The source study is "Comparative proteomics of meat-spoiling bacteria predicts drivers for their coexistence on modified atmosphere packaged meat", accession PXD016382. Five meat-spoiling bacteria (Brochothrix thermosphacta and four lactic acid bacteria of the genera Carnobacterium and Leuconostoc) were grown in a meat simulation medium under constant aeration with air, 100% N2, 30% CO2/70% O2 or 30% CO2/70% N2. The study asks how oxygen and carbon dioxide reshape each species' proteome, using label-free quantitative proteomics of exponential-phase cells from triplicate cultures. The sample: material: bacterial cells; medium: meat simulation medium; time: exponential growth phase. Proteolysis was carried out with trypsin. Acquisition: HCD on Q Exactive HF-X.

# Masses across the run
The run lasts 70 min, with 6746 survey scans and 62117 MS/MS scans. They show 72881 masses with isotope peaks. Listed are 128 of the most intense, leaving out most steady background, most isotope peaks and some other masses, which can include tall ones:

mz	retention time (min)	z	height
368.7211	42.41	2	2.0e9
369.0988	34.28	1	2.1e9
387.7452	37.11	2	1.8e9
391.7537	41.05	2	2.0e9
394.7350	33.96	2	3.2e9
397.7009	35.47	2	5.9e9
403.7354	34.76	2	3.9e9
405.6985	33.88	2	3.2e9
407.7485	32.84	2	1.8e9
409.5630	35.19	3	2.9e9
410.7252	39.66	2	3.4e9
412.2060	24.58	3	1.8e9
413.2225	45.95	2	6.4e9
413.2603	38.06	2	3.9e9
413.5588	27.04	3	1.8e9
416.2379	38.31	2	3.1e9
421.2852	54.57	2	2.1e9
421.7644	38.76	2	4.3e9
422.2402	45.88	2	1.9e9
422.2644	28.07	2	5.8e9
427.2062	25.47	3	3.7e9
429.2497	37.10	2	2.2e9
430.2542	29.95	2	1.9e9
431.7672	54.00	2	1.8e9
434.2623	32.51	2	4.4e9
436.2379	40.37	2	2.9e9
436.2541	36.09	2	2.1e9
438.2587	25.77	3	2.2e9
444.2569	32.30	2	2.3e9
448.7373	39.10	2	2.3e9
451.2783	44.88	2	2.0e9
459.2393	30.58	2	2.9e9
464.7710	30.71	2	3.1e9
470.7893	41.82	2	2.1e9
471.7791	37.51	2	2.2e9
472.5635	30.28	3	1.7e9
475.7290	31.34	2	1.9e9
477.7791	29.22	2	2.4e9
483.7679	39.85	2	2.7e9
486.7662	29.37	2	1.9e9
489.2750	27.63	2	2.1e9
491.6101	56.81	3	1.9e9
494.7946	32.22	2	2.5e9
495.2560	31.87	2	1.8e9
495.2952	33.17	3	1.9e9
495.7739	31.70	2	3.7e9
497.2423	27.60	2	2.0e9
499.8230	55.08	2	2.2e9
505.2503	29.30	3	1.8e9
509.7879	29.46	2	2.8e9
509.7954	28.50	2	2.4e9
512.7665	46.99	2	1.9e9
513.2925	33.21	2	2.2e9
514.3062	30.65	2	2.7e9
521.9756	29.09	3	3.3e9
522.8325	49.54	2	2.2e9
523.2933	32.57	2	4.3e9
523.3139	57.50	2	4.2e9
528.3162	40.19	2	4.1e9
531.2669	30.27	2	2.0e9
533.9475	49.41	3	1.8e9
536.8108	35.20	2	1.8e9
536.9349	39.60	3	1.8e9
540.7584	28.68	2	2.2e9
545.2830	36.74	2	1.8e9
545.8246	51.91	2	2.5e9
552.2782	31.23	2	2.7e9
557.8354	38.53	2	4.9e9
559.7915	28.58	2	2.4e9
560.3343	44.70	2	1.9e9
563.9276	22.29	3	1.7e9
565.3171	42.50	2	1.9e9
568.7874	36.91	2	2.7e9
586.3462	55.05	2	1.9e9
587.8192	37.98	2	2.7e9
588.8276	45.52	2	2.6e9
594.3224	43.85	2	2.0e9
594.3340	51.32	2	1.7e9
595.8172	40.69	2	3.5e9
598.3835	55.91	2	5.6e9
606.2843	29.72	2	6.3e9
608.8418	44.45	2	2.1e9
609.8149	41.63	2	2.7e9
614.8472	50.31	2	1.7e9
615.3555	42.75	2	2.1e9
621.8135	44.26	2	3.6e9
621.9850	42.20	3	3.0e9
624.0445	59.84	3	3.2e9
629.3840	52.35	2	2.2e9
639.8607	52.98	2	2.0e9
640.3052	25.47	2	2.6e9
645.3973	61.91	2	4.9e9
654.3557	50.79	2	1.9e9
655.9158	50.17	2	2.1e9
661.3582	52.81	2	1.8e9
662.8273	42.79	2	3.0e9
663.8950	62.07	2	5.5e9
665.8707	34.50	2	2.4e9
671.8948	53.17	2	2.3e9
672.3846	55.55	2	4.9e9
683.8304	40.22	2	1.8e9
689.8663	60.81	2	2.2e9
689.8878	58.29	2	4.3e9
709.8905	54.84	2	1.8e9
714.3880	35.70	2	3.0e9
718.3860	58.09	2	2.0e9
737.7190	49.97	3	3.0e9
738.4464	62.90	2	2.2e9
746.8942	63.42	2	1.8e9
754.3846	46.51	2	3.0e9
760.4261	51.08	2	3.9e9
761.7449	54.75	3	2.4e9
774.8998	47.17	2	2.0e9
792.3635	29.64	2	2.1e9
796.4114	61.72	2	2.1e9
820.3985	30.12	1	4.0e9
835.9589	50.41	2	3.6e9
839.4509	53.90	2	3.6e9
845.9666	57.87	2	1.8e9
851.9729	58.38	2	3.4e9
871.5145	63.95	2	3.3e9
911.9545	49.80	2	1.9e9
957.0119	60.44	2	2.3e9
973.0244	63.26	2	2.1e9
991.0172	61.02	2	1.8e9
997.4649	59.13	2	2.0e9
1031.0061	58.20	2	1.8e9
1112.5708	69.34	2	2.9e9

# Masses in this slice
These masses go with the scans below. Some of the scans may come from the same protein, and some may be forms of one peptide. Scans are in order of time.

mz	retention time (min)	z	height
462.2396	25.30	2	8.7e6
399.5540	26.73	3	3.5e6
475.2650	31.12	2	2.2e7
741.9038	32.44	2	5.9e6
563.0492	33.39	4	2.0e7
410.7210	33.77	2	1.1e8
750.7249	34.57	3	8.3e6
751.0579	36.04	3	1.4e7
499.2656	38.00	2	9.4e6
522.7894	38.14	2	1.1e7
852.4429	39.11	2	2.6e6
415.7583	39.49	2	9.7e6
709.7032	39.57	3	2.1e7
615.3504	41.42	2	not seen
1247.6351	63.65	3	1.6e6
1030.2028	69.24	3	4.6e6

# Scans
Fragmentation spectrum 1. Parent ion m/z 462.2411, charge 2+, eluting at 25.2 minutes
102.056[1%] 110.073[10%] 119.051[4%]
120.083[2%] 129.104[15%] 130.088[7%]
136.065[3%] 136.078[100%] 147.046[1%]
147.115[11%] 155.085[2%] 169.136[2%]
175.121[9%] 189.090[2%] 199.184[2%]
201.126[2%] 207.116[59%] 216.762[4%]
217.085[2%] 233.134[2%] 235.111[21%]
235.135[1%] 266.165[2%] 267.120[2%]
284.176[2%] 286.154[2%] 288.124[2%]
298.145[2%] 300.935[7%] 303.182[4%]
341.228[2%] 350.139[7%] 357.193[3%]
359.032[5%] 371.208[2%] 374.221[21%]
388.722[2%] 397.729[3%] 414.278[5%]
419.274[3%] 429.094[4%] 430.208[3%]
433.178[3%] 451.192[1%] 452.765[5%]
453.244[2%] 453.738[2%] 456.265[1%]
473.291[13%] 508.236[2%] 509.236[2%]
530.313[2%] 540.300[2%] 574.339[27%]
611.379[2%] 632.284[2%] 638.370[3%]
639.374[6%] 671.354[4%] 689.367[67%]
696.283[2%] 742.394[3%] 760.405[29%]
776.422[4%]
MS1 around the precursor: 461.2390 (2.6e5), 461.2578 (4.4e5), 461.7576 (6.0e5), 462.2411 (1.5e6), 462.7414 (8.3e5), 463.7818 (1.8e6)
Candidate: YADTVAQR
Confidence: 99%
Peaks accounted for: {"136.078": "immonium Y", "175.121": "y1+", "189.090": "int(DT-CO)", "201.126": "int(TV)", "207.116": "a2+", "217.085": "int(DT)", "235.111": "b2+", "286.154": "y2-NH3+", "288.124": "int(ADT)", "303.182": "y2+", "350.139": "b3+", "357.193": "y3-NH3+", "374.221": "y3+", "433.178": "b4-H2O+", "451.192": "b4+", "456.265": "y4-NH3+", "473.291": "y4+", "574.339": "y5+", "671.354": "y6-H2O+", "689.367": "y6+", "742.394": "y7-H2O+", "760.405": "y7+"}

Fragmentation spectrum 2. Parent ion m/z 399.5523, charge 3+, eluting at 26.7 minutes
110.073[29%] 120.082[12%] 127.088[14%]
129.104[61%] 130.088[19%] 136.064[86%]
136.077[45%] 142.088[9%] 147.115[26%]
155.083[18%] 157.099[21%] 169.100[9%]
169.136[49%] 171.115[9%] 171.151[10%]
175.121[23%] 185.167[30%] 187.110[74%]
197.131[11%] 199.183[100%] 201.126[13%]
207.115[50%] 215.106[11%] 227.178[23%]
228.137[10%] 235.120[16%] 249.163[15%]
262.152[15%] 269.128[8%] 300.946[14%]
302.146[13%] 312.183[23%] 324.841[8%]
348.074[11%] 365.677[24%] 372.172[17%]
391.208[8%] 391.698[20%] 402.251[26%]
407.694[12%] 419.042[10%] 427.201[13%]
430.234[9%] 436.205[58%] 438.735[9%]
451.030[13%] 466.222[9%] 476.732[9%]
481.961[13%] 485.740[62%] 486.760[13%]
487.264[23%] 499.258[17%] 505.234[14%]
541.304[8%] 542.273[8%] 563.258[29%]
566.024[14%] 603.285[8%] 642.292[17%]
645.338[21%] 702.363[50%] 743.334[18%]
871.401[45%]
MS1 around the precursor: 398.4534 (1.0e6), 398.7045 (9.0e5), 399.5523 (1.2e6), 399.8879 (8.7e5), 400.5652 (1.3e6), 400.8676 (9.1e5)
Candidate: IIVGATHENDK
Confidence: 99%
Peaks accounted for: {"110.073": "immonium H", "129.104": "y1-H2O+", "130.088": "y1-NH3+", "147.115": "y1+", "199.183": "a2+", "227.178": "b2+", "228.137": "int(VGA)", "372.172": "y6++", "407.694": "y7++", "427.201": "y8-H2O++", "436.205": "y8++", "476.732": "y9-H2O++", "485.740": "y9++", "505.234": "y4+", "642.292": "y5+", "743.334": "y6+", "871.401": "y8+"}

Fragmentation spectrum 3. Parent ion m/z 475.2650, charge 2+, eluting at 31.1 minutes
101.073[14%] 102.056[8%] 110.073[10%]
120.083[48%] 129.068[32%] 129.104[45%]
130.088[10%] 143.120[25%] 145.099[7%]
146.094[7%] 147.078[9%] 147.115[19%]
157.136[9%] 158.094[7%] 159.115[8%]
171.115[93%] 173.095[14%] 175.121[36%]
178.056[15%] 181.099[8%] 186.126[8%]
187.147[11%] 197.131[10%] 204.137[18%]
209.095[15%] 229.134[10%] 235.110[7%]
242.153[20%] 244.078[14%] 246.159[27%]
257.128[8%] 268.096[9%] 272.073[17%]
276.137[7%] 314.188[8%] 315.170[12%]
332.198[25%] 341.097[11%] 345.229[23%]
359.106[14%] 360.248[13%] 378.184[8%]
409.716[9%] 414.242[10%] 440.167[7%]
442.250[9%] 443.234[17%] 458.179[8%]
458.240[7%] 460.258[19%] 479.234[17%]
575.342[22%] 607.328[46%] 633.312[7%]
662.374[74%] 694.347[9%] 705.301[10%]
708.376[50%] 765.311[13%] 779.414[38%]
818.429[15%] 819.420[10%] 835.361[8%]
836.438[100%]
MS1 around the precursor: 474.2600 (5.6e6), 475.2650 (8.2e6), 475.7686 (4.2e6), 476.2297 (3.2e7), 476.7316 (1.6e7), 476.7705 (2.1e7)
Candidate: LGATFQQGK
Confidence: 99%
Peaks accounted for: {"101.073": "immonium Q", "120.083": "immonium F", "129.068": "int(GA)", "129.104": "y1-H2O+", "130.088": "y1-NH3+", "143.120": "a2+", "145.099": "int(AT-CO)", "147.115": "y1+", "171.115": "b2+", "173.095": "int(AT)", "186.126": "y2-H2O+", "204.137": "y2+", "229.134": "int(QQ-CO)", "242.153": "b3+", "257.128": "int(QQ)", "276.137": "int(FQ)", "314.188": "y3-H2O+", "315.170": "y3-NH3+", "332.198": "y3+", "409.716": "y8-H2O++", "442.250": "y4-H2O+", "443.234": "y4-NH3+", "460.258": "y4+", "607.328": "y5+", "708.376": "y6+", "779.414": "y7+", "818.429": "y8-H2O+", "836.438": "y8+"}

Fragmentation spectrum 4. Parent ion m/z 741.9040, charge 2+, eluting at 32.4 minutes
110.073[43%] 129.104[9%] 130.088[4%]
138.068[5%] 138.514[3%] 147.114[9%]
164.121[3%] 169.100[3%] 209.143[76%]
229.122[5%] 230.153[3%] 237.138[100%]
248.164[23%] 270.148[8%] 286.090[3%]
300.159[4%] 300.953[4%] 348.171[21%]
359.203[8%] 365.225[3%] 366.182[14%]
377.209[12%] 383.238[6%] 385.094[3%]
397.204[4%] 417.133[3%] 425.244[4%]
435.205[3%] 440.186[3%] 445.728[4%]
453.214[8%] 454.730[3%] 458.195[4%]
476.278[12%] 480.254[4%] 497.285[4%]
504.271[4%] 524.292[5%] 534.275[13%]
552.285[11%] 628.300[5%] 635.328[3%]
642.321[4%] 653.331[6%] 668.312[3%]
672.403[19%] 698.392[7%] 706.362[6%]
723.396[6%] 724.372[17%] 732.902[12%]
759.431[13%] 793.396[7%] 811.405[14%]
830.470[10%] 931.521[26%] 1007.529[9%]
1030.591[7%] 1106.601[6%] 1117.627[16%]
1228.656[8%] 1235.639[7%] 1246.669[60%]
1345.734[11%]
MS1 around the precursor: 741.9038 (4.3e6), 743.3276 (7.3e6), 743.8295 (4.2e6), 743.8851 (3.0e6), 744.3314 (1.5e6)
Candidate: HVESVTASPVVETK
Confidence: 99%
Peaks accounted for: {"110.073": "immonium H", "129.104": "y1-H2O+", "130.088": "y1-NH3+", "147.114": "y1+", "209.143": "a2+", "229.122": "int(VE)", "230.153": "y2-H2O+", "237.138": "b2+", "248.164": "y2+", "348.171": "b3-H2O+", "366.182": "b3+", "377.209": "y3+", "397.204": "b8-H2O++", "425.244": "int(PVVE)", "435.205": "b4-H2O+", "445.728": "b9-H2O++", "453.214": "b4+", "454.730": "b9++", "476.278": "y4+", "504.271": "b10++", "524.292": "a5+", "534.275": "b5-H2O+", "552.285": "b5+", "635.328": "b6-H2O+", "653.331": "b6+", "672.403": "y6+", "706.362": "b7-H2O+", "724.372": "b7+", "732.902": "precursor-H2O++", "759.431": "y7+", "793.396": "b8-H2O+", "811.405": "b8+", "830.470": "y8+", "931.521": "y9+", "1007.529": "b10+", "1030.591": "y10+", "1106.601": "b11+", "1117.627": "y11+", "1228.656": "y12-H2O+", "1235.639": "b12+", "1246.669": "y12+", "1345.734": "y13+"}

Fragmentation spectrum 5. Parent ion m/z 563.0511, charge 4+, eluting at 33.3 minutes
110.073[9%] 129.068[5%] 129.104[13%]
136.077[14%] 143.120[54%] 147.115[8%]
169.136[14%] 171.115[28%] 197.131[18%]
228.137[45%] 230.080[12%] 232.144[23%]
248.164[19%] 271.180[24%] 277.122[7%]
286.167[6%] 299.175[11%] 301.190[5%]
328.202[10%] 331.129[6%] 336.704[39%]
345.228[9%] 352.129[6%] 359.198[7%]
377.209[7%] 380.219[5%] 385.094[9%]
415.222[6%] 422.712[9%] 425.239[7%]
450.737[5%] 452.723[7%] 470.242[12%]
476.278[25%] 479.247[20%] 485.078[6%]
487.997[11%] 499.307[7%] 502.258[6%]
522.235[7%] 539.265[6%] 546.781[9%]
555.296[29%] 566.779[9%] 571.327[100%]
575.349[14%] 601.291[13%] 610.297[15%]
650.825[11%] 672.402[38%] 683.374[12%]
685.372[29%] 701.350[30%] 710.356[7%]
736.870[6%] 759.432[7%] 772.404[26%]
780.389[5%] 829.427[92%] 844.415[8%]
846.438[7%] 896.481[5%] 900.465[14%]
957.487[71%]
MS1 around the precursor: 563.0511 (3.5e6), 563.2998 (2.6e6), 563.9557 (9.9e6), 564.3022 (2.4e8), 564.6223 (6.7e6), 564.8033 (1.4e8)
Compared with scan 4, the neutral mass is about 766.38 Da heavier. The peaks in common include that scan's y1+, y2+, y3+, y4+, y6+ and y7+.
Candidate: NDTPKPNHVESVTASPVVETK
Confidence: 99%
Peaks accounted for: {"110.073": "immonium H", "129.104": "y1-H2O+", "147.115": "y1+", "230.080": "b2+", "248.164": "y2+", "331.129": "b3+", "336.704": "y6++", "359.198": "y3-H2O+", "377.209": "y3+", "380.219": "y7++", "415.222": "int(VESV)", "452.723": "b8++", "476.278": "y4+", "502.258": "b9++", "566.779": "b10++", "575.349": "y5+", "601.291": "b11-H2O++", "610.297": "b11++", "650.825": "b12-H2O++", "672.402": "y6+", "701.350": "b13-H2O++", "710.356": "b13++", "736.870": "b14-H2O++", "759.432": "y7+", "780.389": "b15-H2O++"}
Probable second peptide in the scan: MIRPANYPEDTTPGK [z=3] - y3+ 301.190, b6+ 683.374, y8+ 844.415, b7+ 846.438

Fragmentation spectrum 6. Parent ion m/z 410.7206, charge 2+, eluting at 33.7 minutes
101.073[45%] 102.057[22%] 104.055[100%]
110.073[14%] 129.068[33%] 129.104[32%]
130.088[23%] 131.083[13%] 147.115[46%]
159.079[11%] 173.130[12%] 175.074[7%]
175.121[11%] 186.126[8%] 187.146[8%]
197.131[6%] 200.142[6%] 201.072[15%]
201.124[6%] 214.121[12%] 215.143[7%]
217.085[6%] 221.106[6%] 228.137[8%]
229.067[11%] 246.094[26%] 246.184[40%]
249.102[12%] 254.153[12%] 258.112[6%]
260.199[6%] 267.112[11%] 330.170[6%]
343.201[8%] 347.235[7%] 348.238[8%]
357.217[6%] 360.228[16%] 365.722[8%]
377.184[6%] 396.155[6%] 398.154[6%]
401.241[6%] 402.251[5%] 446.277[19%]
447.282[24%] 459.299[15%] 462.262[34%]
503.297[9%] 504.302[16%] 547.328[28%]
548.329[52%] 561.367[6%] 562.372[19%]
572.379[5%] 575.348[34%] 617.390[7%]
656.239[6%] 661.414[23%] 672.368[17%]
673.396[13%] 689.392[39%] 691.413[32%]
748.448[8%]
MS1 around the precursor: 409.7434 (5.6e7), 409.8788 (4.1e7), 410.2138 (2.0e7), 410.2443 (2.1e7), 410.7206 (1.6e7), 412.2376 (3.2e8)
Candidate: MNISEVK
Confidence: 75%
Alternative assignments: MNVETVK (prob. 20%)
More than one peptide fits the precursor and some of the fragments.
Peaks accounted for (first sequence): {"102.057": "immonium E", "104.055": "immonium M", "129.104": "y1-H2O+", "130.088": "y1-NH3+", "147.115": "y1+", "229.067": "b2-NH3+", "246.094": "b2+", "246.184": "y2+", "330.170": "int(ISE)", "357.217": "y3-H2O+", "462.262": "y4+", "575.348": "y5+", "672.368": "y6-NH3+", "689.392": "y6+"}
Probable second peptide in the scan: MEHEELVNVK [z=3] - y3+ 360.228, b3+ 398.154, y4+ 459.299, b5+ 656.239

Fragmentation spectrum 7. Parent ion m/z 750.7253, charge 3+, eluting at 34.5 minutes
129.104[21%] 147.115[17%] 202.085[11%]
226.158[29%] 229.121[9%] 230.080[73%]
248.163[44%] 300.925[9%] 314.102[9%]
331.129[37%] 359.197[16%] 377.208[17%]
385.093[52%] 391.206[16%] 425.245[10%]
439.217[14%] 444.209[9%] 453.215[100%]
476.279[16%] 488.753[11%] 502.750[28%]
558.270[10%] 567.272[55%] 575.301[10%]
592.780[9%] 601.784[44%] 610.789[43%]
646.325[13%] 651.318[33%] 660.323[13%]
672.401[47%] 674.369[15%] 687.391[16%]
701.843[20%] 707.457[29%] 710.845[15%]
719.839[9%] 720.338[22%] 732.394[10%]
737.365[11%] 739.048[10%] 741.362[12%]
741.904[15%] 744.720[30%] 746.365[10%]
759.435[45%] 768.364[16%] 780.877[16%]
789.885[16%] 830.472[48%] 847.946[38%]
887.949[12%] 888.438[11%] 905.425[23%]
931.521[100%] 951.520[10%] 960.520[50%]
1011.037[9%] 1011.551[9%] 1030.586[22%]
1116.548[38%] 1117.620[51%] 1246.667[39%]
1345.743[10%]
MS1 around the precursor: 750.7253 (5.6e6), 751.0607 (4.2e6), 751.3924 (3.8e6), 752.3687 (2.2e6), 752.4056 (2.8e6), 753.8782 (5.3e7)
Against scan 5, this peptide measures about 0.98 Da heavier. The peaks in common include scan 5's b2+, b3+, y1+, y2+, y3+, y4+, y6+ and y7+. Moved by the same mass, divided by the ion's charge: scan 5's b8++ to 453.215, b9++ to 502.750, b10++ to 567.272, b11++ to 610.789, b13++ to 710.845.
Candidate: NDTPKPN(+0.98)HVESVTASPVVETK
Confidence: 98%
Peaks accounted for: {"129.104": "y1-H2O+", "147.115": "y1+", "202.085": "a2+", "226.158": "int(PK)", "229.121": "int(VE)", "230.080": "b2+", "248.163": "y2+", "314.102": "b3-NH3+", "331.129": "b3+", "359.197": "y3-H2O+", "377.208": "y3+", "425.245": "int(PVVE)", "444.209": "b8-H2O++", "453.215": "b8++", "476.279": "y4+", "502.750": "b9++", "558.270": "b10-H2O++", "567.272": "b10++", "575.301": "int(PKPN(+0.98)H)", "601.784": "b11-H2O++", "610.789": "b11++", "651.318": "b12-H2O++", "660.323": "b12++", "672.401": "y6+", "674.369": "y19+++", "701.843": "b13-H2O++", "710.845": "b13++", "737.365": "b14-H2O++", "741.904": "y14++", "744.720": "precursor-H2O+++", "746.365": "b14++", "759.435": "y7+", "768.364": "b7+", "780.877": "b15-H2O++", "789.885": "b15++", "830.472": "y8+", "847.946": "y16++", "887.949": "b17++", "905.425": "b8+", "931.521": "y9+", "951.520": "y18-H2O++", "960.520": "y18++", "1011.037": "y19++", "1030.586": "y10+", "1117.620": "y11+", "1246.667": "y12+", "1345.743": "y13+"}

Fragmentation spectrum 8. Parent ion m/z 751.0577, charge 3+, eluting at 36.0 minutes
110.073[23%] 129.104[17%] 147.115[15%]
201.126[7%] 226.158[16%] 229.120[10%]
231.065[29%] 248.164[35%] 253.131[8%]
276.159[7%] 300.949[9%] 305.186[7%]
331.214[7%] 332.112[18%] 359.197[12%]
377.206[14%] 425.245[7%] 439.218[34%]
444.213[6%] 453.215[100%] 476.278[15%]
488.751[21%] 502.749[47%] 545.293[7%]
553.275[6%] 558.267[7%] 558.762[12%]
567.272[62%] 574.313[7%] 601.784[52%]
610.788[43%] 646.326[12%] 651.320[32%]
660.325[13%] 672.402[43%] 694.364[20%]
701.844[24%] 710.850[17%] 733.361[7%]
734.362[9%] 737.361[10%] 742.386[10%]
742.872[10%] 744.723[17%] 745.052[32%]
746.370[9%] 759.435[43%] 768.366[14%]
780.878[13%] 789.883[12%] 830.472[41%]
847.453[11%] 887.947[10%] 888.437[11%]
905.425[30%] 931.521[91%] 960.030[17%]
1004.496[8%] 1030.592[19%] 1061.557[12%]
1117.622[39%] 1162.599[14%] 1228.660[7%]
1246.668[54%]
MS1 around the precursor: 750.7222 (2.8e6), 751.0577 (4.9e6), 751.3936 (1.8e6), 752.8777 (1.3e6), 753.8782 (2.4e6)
Candidate: N(+0.98)DTPKPNHVESVTASPVVETK via the M+1 peak
Confidence: 90%
Peaks accounted for: {"110.073": "immonium H", "129.104": "y1-H2O+", "147.115": "y1+", "201.126": "int(VT)", "226.158": "int(PK)", "229.120": "int(VE)", "231.065": "b2+", "248.164": "y2+", "332.112": "b3+", "359.197": "y3-H2O+", "377.206": "y3+", "425.245": "int(PVVE)", "444.213": "b8-H2O++", "453.215": "b8++", "476.278": "y4+", "502.749": "b9++", "558.267": "b10-H2O++", "558.762": "b10-NH3++", "567.272": "b10++", "574.313": "int(PKPNH)", "601.784": "b11-H2O++", "610.788": "b11++", "651.320": "b12-H2O++", "660.325": "b12++", "672.402": "y6+", "701.844": "b13-H2O++", "710.850": "b13++", "737.361": "b14-H2O++", "744.723": "precursor-H2O+++", "745.052": "precursor-NH3+++", "746.370": "b14++", "759.435": "y7+", "768.366": "b7+", "780.878": "b15-H2O++", "789.883": "b15++", "830.472": "y8+", "847.453": "y16++", "887.947": "b17++", "905.425": "b8+", "931.521": "y9+", "960.030": "y18++", "1004.496": "b9+", "1030.592": "y10+", "1117.622": "y11+", "1228.660": "y12-H2O+", "1246.668": "y12+"}

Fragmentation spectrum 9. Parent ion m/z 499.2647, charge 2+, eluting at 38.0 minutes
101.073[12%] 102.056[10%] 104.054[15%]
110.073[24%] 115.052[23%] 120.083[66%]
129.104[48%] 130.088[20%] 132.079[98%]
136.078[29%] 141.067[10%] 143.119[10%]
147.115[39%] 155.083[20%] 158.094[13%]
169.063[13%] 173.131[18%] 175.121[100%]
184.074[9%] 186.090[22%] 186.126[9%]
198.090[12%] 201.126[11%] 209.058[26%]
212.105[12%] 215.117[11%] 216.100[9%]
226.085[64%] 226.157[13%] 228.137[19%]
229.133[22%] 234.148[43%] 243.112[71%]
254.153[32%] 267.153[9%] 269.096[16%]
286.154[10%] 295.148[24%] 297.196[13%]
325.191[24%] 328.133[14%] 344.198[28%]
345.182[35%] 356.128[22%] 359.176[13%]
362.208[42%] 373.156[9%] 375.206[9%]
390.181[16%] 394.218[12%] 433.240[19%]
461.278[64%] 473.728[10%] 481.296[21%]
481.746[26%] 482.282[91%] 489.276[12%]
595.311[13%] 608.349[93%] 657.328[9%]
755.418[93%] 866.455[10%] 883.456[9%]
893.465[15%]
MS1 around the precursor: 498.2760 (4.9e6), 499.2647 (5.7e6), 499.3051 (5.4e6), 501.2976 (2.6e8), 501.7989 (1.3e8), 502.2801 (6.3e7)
Candidate: NQFFVQSK
Confidence: 99%
Peaks accounted for: {"101.073": "immonium Q", "120.083": "immonium F", "129.104": "y1-H2O+", "130.088": "y1-NH3+", "147.115": "y1+", "198.090": "int(QS-H2O)", "215.117": "a2+", "216.100": "int(QS)", "226.085": "b2-NH3+", "228.137": "int(VQ)", "234.148": "y2+", "243.112": "b2+", "267.153": "int(FF-CO)", "295.148": "int(FF)", "344.198": "y3-H2O+", "345.182": "y3-NH3+", "362.208": "y3+", "373.156": "b3-NH3+", "375.206": "int(FVQ)", "390.181": "b3+", "394.218": "int(FFV)", "433.240": "y7-H2O++", "461.278": "y4+", "608.349": "y5+", "755.418": "y6+", "866.455": "y7-NH3+"}

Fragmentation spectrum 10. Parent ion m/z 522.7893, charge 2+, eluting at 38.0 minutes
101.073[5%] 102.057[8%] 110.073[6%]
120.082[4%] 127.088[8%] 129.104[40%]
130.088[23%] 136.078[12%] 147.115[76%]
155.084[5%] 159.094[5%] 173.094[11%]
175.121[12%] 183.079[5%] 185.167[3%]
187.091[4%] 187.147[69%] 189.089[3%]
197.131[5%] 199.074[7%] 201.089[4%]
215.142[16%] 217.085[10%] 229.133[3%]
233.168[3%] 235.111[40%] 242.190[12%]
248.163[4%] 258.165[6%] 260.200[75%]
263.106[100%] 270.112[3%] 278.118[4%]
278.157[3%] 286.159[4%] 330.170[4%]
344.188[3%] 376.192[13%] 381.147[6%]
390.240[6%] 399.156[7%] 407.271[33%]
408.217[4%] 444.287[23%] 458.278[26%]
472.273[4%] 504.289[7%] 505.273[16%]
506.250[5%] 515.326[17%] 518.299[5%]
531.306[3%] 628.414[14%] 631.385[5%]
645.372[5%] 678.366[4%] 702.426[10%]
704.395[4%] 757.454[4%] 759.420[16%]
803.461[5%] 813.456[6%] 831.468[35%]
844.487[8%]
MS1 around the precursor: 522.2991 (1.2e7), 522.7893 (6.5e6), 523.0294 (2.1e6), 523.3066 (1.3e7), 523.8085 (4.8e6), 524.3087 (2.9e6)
Candidate: EASELAPSLK
Confidence: 99%
Peaks accounted for: {"102.057": "a1+", "129.104": "y1-H2O+", "130.088": "y1-NH3+", "147.115": "y1+", "173.094": "a2+", "183.079": "b2-H2O+", "201.089": "b2+", "242.190": "y2-H2O+", "258.165": "y5++", "260.200": "y2+", "270.112": "b3-H2O+", "330.170": "int(SEL)", "399.156": "b4-H2O+", "444.287": "y4+", "515.326": "y5+", "628.414": "y6+", "757.454": "y7+", "844.487": "y8+"}
Probable second peptide in the scan: TIEALQAATK [z=2] - b2+ 215.142, y2+ 248.163, b3+ 344.188, y4+ 390.240, y5+ 518.299, y6+ 631.385, y7+ 702.426, y8+ 831.468

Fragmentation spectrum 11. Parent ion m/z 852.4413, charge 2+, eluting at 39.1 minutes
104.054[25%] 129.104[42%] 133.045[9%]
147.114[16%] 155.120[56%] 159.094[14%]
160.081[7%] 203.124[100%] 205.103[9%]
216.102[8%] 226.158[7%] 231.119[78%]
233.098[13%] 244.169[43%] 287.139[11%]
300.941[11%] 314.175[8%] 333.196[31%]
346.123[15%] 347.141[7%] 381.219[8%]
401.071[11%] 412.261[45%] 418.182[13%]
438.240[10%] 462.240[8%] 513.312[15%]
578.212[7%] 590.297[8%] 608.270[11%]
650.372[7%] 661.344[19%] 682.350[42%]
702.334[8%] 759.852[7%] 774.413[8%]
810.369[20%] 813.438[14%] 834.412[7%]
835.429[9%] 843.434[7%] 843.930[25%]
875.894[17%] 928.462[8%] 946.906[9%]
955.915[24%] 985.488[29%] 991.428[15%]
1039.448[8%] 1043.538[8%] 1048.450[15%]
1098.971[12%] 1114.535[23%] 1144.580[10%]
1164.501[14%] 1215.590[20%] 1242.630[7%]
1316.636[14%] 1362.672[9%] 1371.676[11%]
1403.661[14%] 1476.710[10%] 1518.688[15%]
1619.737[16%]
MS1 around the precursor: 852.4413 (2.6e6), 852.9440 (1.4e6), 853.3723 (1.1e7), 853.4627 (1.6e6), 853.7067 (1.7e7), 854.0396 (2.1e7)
Candidate: KVNSMNQQIAQEWK
Confidence: 99%
Peaks accounted for: {"104.054": "immonium M", "129.104": "y1-H2O+", "147.114": "y1+", "159.094": "immonium W", "333.196": "y2+", "462.240": "y3+", "590.297": "y4+", "661.344": "y5+", "774.413": "y6+", "843.434": "precursor-H2O++", "843.930": "precursor-NH3++", "1043.538": "b9+", "1144.580": "y9+", "1242.630": "b11+", "1362.672": "y11+", "1371.676": "b12+", "1476.710": "y12+"}
Probable second peptide in the scan: VMMTNAC(+57.02)MTDSTTEGDYHTPAPK [z=3] - b2+ 231.119, y2+ 244.169, y4+ 412.261, y6+ 650.372, y8+ 928.462, y13+ 1403.661, y14+ 1518.688, y15+ 1619.737

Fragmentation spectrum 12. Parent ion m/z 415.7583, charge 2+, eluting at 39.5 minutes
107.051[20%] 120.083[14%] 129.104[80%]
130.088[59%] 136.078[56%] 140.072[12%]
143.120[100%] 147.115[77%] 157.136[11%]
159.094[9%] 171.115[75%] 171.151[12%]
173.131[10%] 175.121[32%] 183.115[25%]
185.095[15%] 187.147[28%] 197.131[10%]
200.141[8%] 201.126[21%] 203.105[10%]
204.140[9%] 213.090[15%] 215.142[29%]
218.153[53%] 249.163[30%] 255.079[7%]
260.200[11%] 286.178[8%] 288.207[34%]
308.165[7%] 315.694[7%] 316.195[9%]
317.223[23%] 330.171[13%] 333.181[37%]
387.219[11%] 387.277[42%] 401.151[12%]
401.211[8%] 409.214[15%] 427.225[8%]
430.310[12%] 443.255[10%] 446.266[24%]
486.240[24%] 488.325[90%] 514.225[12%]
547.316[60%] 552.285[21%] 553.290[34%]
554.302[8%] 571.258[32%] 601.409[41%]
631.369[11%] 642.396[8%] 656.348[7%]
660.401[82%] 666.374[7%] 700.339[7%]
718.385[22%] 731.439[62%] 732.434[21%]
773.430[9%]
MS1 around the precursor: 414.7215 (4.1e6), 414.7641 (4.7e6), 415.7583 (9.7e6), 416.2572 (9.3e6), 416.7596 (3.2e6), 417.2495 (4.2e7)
Candidate: VALTIDAK
Confidence: 99%
Peaks accounted for: {"129.104": "y1-H2O+", "130.088": "y1-NH3+", "143.120": "a2+", "147.115": "y1+", "171.115": "b2+", "200.141": "y2-H2O+", "201.126": "y2-NH3+", "218.153": "y2+", "286.178": "int(ALT)", "330.171": "int(TID)", "333.181": "y3+", "401.211": "int(TIDA)", "443.255": "int(LTID)", "446.266": "y4+", "547.316": "y5+", "642.396": "y6-H2O+", "660.401": "y6+", "731.439": "y7+"}

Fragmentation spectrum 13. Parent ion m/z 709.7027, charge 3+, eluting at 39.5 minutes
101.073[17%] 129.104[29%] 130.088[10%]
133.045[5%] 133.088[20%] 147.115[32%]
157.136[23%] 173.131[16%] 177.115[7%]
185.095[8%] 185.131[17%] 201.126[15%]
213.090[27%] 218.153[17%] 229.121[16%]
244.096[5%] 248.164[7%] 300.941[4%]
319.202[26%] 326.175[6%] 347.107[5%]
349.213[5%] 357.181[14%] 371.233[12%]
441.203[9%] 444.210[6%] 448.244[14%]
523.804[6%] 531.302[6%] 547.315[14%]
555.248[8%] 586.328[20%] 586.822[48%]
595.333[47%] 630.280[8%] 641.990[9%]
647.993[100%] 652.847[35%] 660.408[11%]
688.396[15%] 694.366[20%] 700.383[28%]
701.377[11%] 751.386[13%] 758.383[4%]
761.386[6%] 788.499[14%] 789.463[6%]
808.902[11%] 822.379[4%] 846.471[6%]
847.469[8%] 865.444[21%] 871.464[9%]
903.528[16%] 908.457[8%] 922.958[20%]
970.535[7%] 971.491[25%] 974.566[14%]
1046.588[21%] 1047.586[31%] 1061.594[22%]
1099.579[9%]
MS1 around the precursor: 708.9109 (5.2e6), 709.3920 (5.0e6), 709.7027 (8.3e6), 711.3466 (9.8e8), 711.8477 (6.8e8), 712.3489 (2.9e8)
Candidate: no confident match

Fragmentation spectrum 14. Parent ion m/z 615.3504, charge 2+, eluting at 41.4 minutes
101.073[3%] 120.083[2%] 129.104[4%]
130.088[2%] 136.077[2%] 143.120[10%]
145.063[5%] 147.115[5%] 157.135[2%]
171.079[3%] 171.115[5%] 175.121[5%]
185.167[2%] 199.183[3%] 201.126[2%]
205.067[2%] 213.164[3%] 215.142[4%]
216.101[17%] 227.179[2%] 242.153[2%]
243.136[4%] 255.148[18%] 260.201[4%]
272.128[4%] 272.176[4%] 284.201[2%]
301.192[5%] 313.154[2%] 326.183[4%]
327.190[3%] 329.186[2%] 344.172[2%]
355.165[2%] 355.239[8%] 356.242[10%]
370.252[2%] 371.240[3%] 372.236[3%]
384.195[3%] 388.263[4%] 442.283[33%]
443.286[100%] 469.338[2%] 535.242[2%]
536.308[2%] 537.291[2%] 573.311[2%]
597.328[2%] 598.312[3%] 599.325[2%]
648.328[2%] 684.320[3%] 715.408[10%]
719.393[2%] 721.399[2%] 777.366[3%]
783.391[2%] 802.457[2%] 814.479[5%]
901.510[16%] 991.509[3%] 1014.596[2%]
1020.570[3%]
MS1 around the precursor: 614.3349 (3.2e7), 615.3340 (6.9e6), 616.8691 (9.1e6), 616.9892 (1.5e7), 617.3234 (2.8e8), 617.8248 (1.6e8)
Candidate: SGAISVTPEQLK
Confidence: 99%
Peaks accounted for: {"101.073": "immonium Q", "129.104": "y1-H2O+", "130.088": "y1-NH3+", "145.063": "b2+", "147.115": "y1+", "216.101": "b3+", "260.201": "y2+", "301.192": "a4+", "329.186": "b4+", "370.252": "y3-H2O+", "388.263": "y3+", "597.328": "y5-NH3+", "715.408": "y6+", "814.479": "y7+", "901.510": "y8+", "1014.596": "y9+"}

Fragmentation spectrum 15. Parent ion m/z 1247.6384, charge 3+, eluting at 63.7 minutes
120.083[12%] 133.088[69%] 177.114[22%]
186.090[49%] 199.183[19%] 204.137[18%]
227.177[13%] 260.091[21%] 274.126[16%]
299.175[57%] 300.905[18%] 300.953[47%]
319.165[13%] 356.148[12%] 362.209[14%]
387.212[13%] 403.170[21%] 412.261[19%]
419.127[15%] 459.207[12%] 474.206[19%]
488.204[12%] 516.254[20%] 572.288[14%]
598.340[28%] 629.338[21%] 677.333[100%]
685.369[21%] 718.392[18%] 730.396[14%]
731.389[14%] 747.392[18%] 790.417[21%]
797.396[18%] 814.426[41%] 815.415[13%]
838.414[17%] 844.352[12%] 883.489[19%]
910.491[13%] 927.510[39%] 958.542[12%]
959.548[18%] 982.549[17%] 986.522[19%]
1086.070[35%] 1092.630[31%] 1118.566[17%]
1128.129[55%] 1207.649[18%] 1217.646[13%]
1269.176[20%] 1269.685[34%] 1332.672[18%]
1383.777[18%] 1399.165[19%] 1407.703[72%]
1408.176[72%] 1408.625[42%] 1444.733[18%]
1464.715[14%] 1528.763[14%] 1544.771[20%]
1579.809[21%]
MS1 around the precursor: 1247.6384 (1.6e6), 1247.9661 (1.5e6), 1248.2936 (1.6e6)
Candidate: GQLLC(+57.02)LEIPEETSNWPVVMPDGEKDIIPFNN(+0.98)GK
Confidence: 90%
Peaks accounted for: {"120.083": "immonium F", "186.090": "b2+", "204.137": "y2+", "299.175": "b3+", "319.165": "y3+", "356.148": "int(PEE)", "387.212": "int(LLC(+57.02))", "403.170": "int(C(+57.02)LE)", "412.261": "b4+", "474.206": "int(PFNN(+0.98))", "516.254": "int(LC(+57.02)LE)", "572.288": "b5+", "629.338": "y11-H2O++", "677.333": "y6+", "685.369": "b6+", "790.417": "y7+", "797.396": "b7-NH3+", "814.426": "b7+", "838.414": "y15++", "910.491": "b8-NH3+", "927.510": "b8+", "1399.165": "y25-NH3++", "1407.703": "y25++", "1528.763": "y27++", "1544.771": "y14+"}

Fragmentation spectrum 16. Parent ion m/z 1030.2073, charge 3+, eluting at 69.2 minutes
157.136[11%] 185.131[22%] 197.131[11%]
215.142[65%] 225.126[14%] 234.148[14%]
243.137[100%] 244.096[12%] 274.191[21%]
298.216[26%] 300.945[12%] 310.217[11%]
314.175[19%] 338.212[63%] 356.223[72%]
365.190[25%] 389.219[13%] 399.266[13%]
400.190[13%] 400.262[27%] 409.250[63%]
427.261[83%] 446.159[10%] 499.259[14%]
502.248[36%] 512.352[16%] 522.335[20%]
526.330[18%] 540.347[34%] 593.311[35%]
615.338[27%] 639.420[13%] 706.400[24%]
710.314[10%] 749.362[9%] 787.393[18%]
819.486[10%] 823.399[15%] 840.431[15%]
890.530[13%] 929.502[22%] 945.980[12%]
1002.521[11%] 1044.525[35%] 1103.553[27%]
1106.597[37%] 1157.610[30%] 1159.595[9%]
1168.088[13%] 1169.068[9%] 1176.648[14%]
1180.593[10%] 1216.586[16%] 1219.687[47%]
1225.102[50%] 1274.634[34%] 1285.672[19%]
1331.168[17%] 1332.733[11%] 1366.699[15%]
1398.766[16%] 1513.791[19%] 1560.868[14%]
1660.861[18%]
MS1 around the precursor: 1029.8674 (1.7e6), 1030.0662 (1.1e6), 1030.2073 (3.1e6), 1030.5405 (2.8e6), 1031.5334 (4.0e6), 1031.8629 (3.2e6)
Candidate: ELLALVNESDLTEFDLQIDNTVLHMSK via the M+1 peak
Confidence: 99%
Peaks accounted for: {"157.136": "int(LA-CO)", "185.131": "int(LA)", "215.142": "a2+", "225.126": "b2-H2O+", "234.148": "y2+", "243.137": "b2+", "244.096": "int(NE)", "298.216": "int(LLA)", "338.212": "b3-H2O+", "356.223": "b3+", "365.190": "y3+", "399.266": "a4+", "409.250": "b4-H2O+", "427.261": "b4+", "446.159": "int(NESD)", "502.248": "y4+", "512.352": "a5+", "522.335": "b5-H2O+", "540.347": "b5+", "615.338": "y5+", "639.420": "b6+", "929.502": "y8+", "945.980": "y16++", "1002.521": "y17++", "1044.525": "y9+", "1103.553": "y19++", "1157.610": "y10+", "1216.586": "y21-NH3++", "1225.102": "y21++", "1274.634": "y22++", "1285.672": "y11+", "1331.168": "y23++", "1366.699": "y24++", "1398.766": "y12+", "1513.791": "y13+", "1660.861": "y14+"}

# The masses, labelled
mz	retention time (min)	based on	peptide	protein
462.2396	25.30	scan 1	YADTVAQR	ESAT-6-like protein (A0AAW8RA09)
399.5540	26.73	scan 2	IIVGATHENDK	FAD-dependent oxidoreductase (A0A2R8A375)
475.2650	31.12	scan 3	LGATFQQGK	FAD-dependent oxidoreductase (A0A2R8A375)
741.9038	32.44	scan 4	HVESVTASPVVETK	accB
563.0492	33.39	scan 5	NDTPKPNHVESVTASPVVETK	accB
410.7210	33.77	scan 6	MNISEVK (uncertain)	accB, if the peptide is right
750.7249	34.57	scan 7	NDTPKPN(+0.98)HVESVTASPVVETK	accB
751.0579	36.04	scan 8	N(+0.98)DTPKPNHVESVTASPVVETK via the M+1 peak	accB
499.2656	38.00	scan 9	NQFFVQSK	FAD-dependent oxidoreductase (A0A2R8A375)
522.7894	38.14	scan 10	EASELAPSLK	FAD-dependent oxidoreductase (A0A2R8A375)
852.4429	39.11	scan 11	KVNSMNQQIAQEWK	ESAT-6-like protein (A0AAW8RA09)
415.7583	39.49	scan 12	VALTIDAK	FAD-dependent oxidoreductase (A0A2R8A375)
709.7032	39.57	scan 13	unknown	-
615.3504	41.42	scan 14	SGAISVTPEQLK	ESAT-6-like protein (A0AAW8RA09)
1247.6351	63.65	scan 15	GQLLC(+57.02)LEIPEETSNWPVVMPDGEKDIIPFNN(+0.98)GK	FAD-dependent oxidoreductase (A0A2R8A375)
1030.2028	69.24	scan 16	ELLALVNESDLTEFDLQIDNTVLHMSK via the M+1 peak	accB

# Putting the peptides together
- Scans 1, 11 and 14: 3 peptides of ESAT-6-like protein (MX635_03015, A0AAW8RA09). These scans cover residues 2-13, 32-45 and 80-87 of its 98 residues.
- Scans 2, 3, 9, 10, 12 and 15: 6 peptides of FAD-dependent oxidoreductase (CKN69_07200, A0A2R8A375). These scans cover residues 175-199, 230-273 and 290-299 of its 378 residues.
- Scans 4, 5, 7, 8 and 16: 3 peptides of Biotin carboxyl carrier protein of acetyl-CoA carboxylase (accB, A0A5F0ME15). These scans cover residues 8-55 of its 158 residues. Scan 6 may belong here too.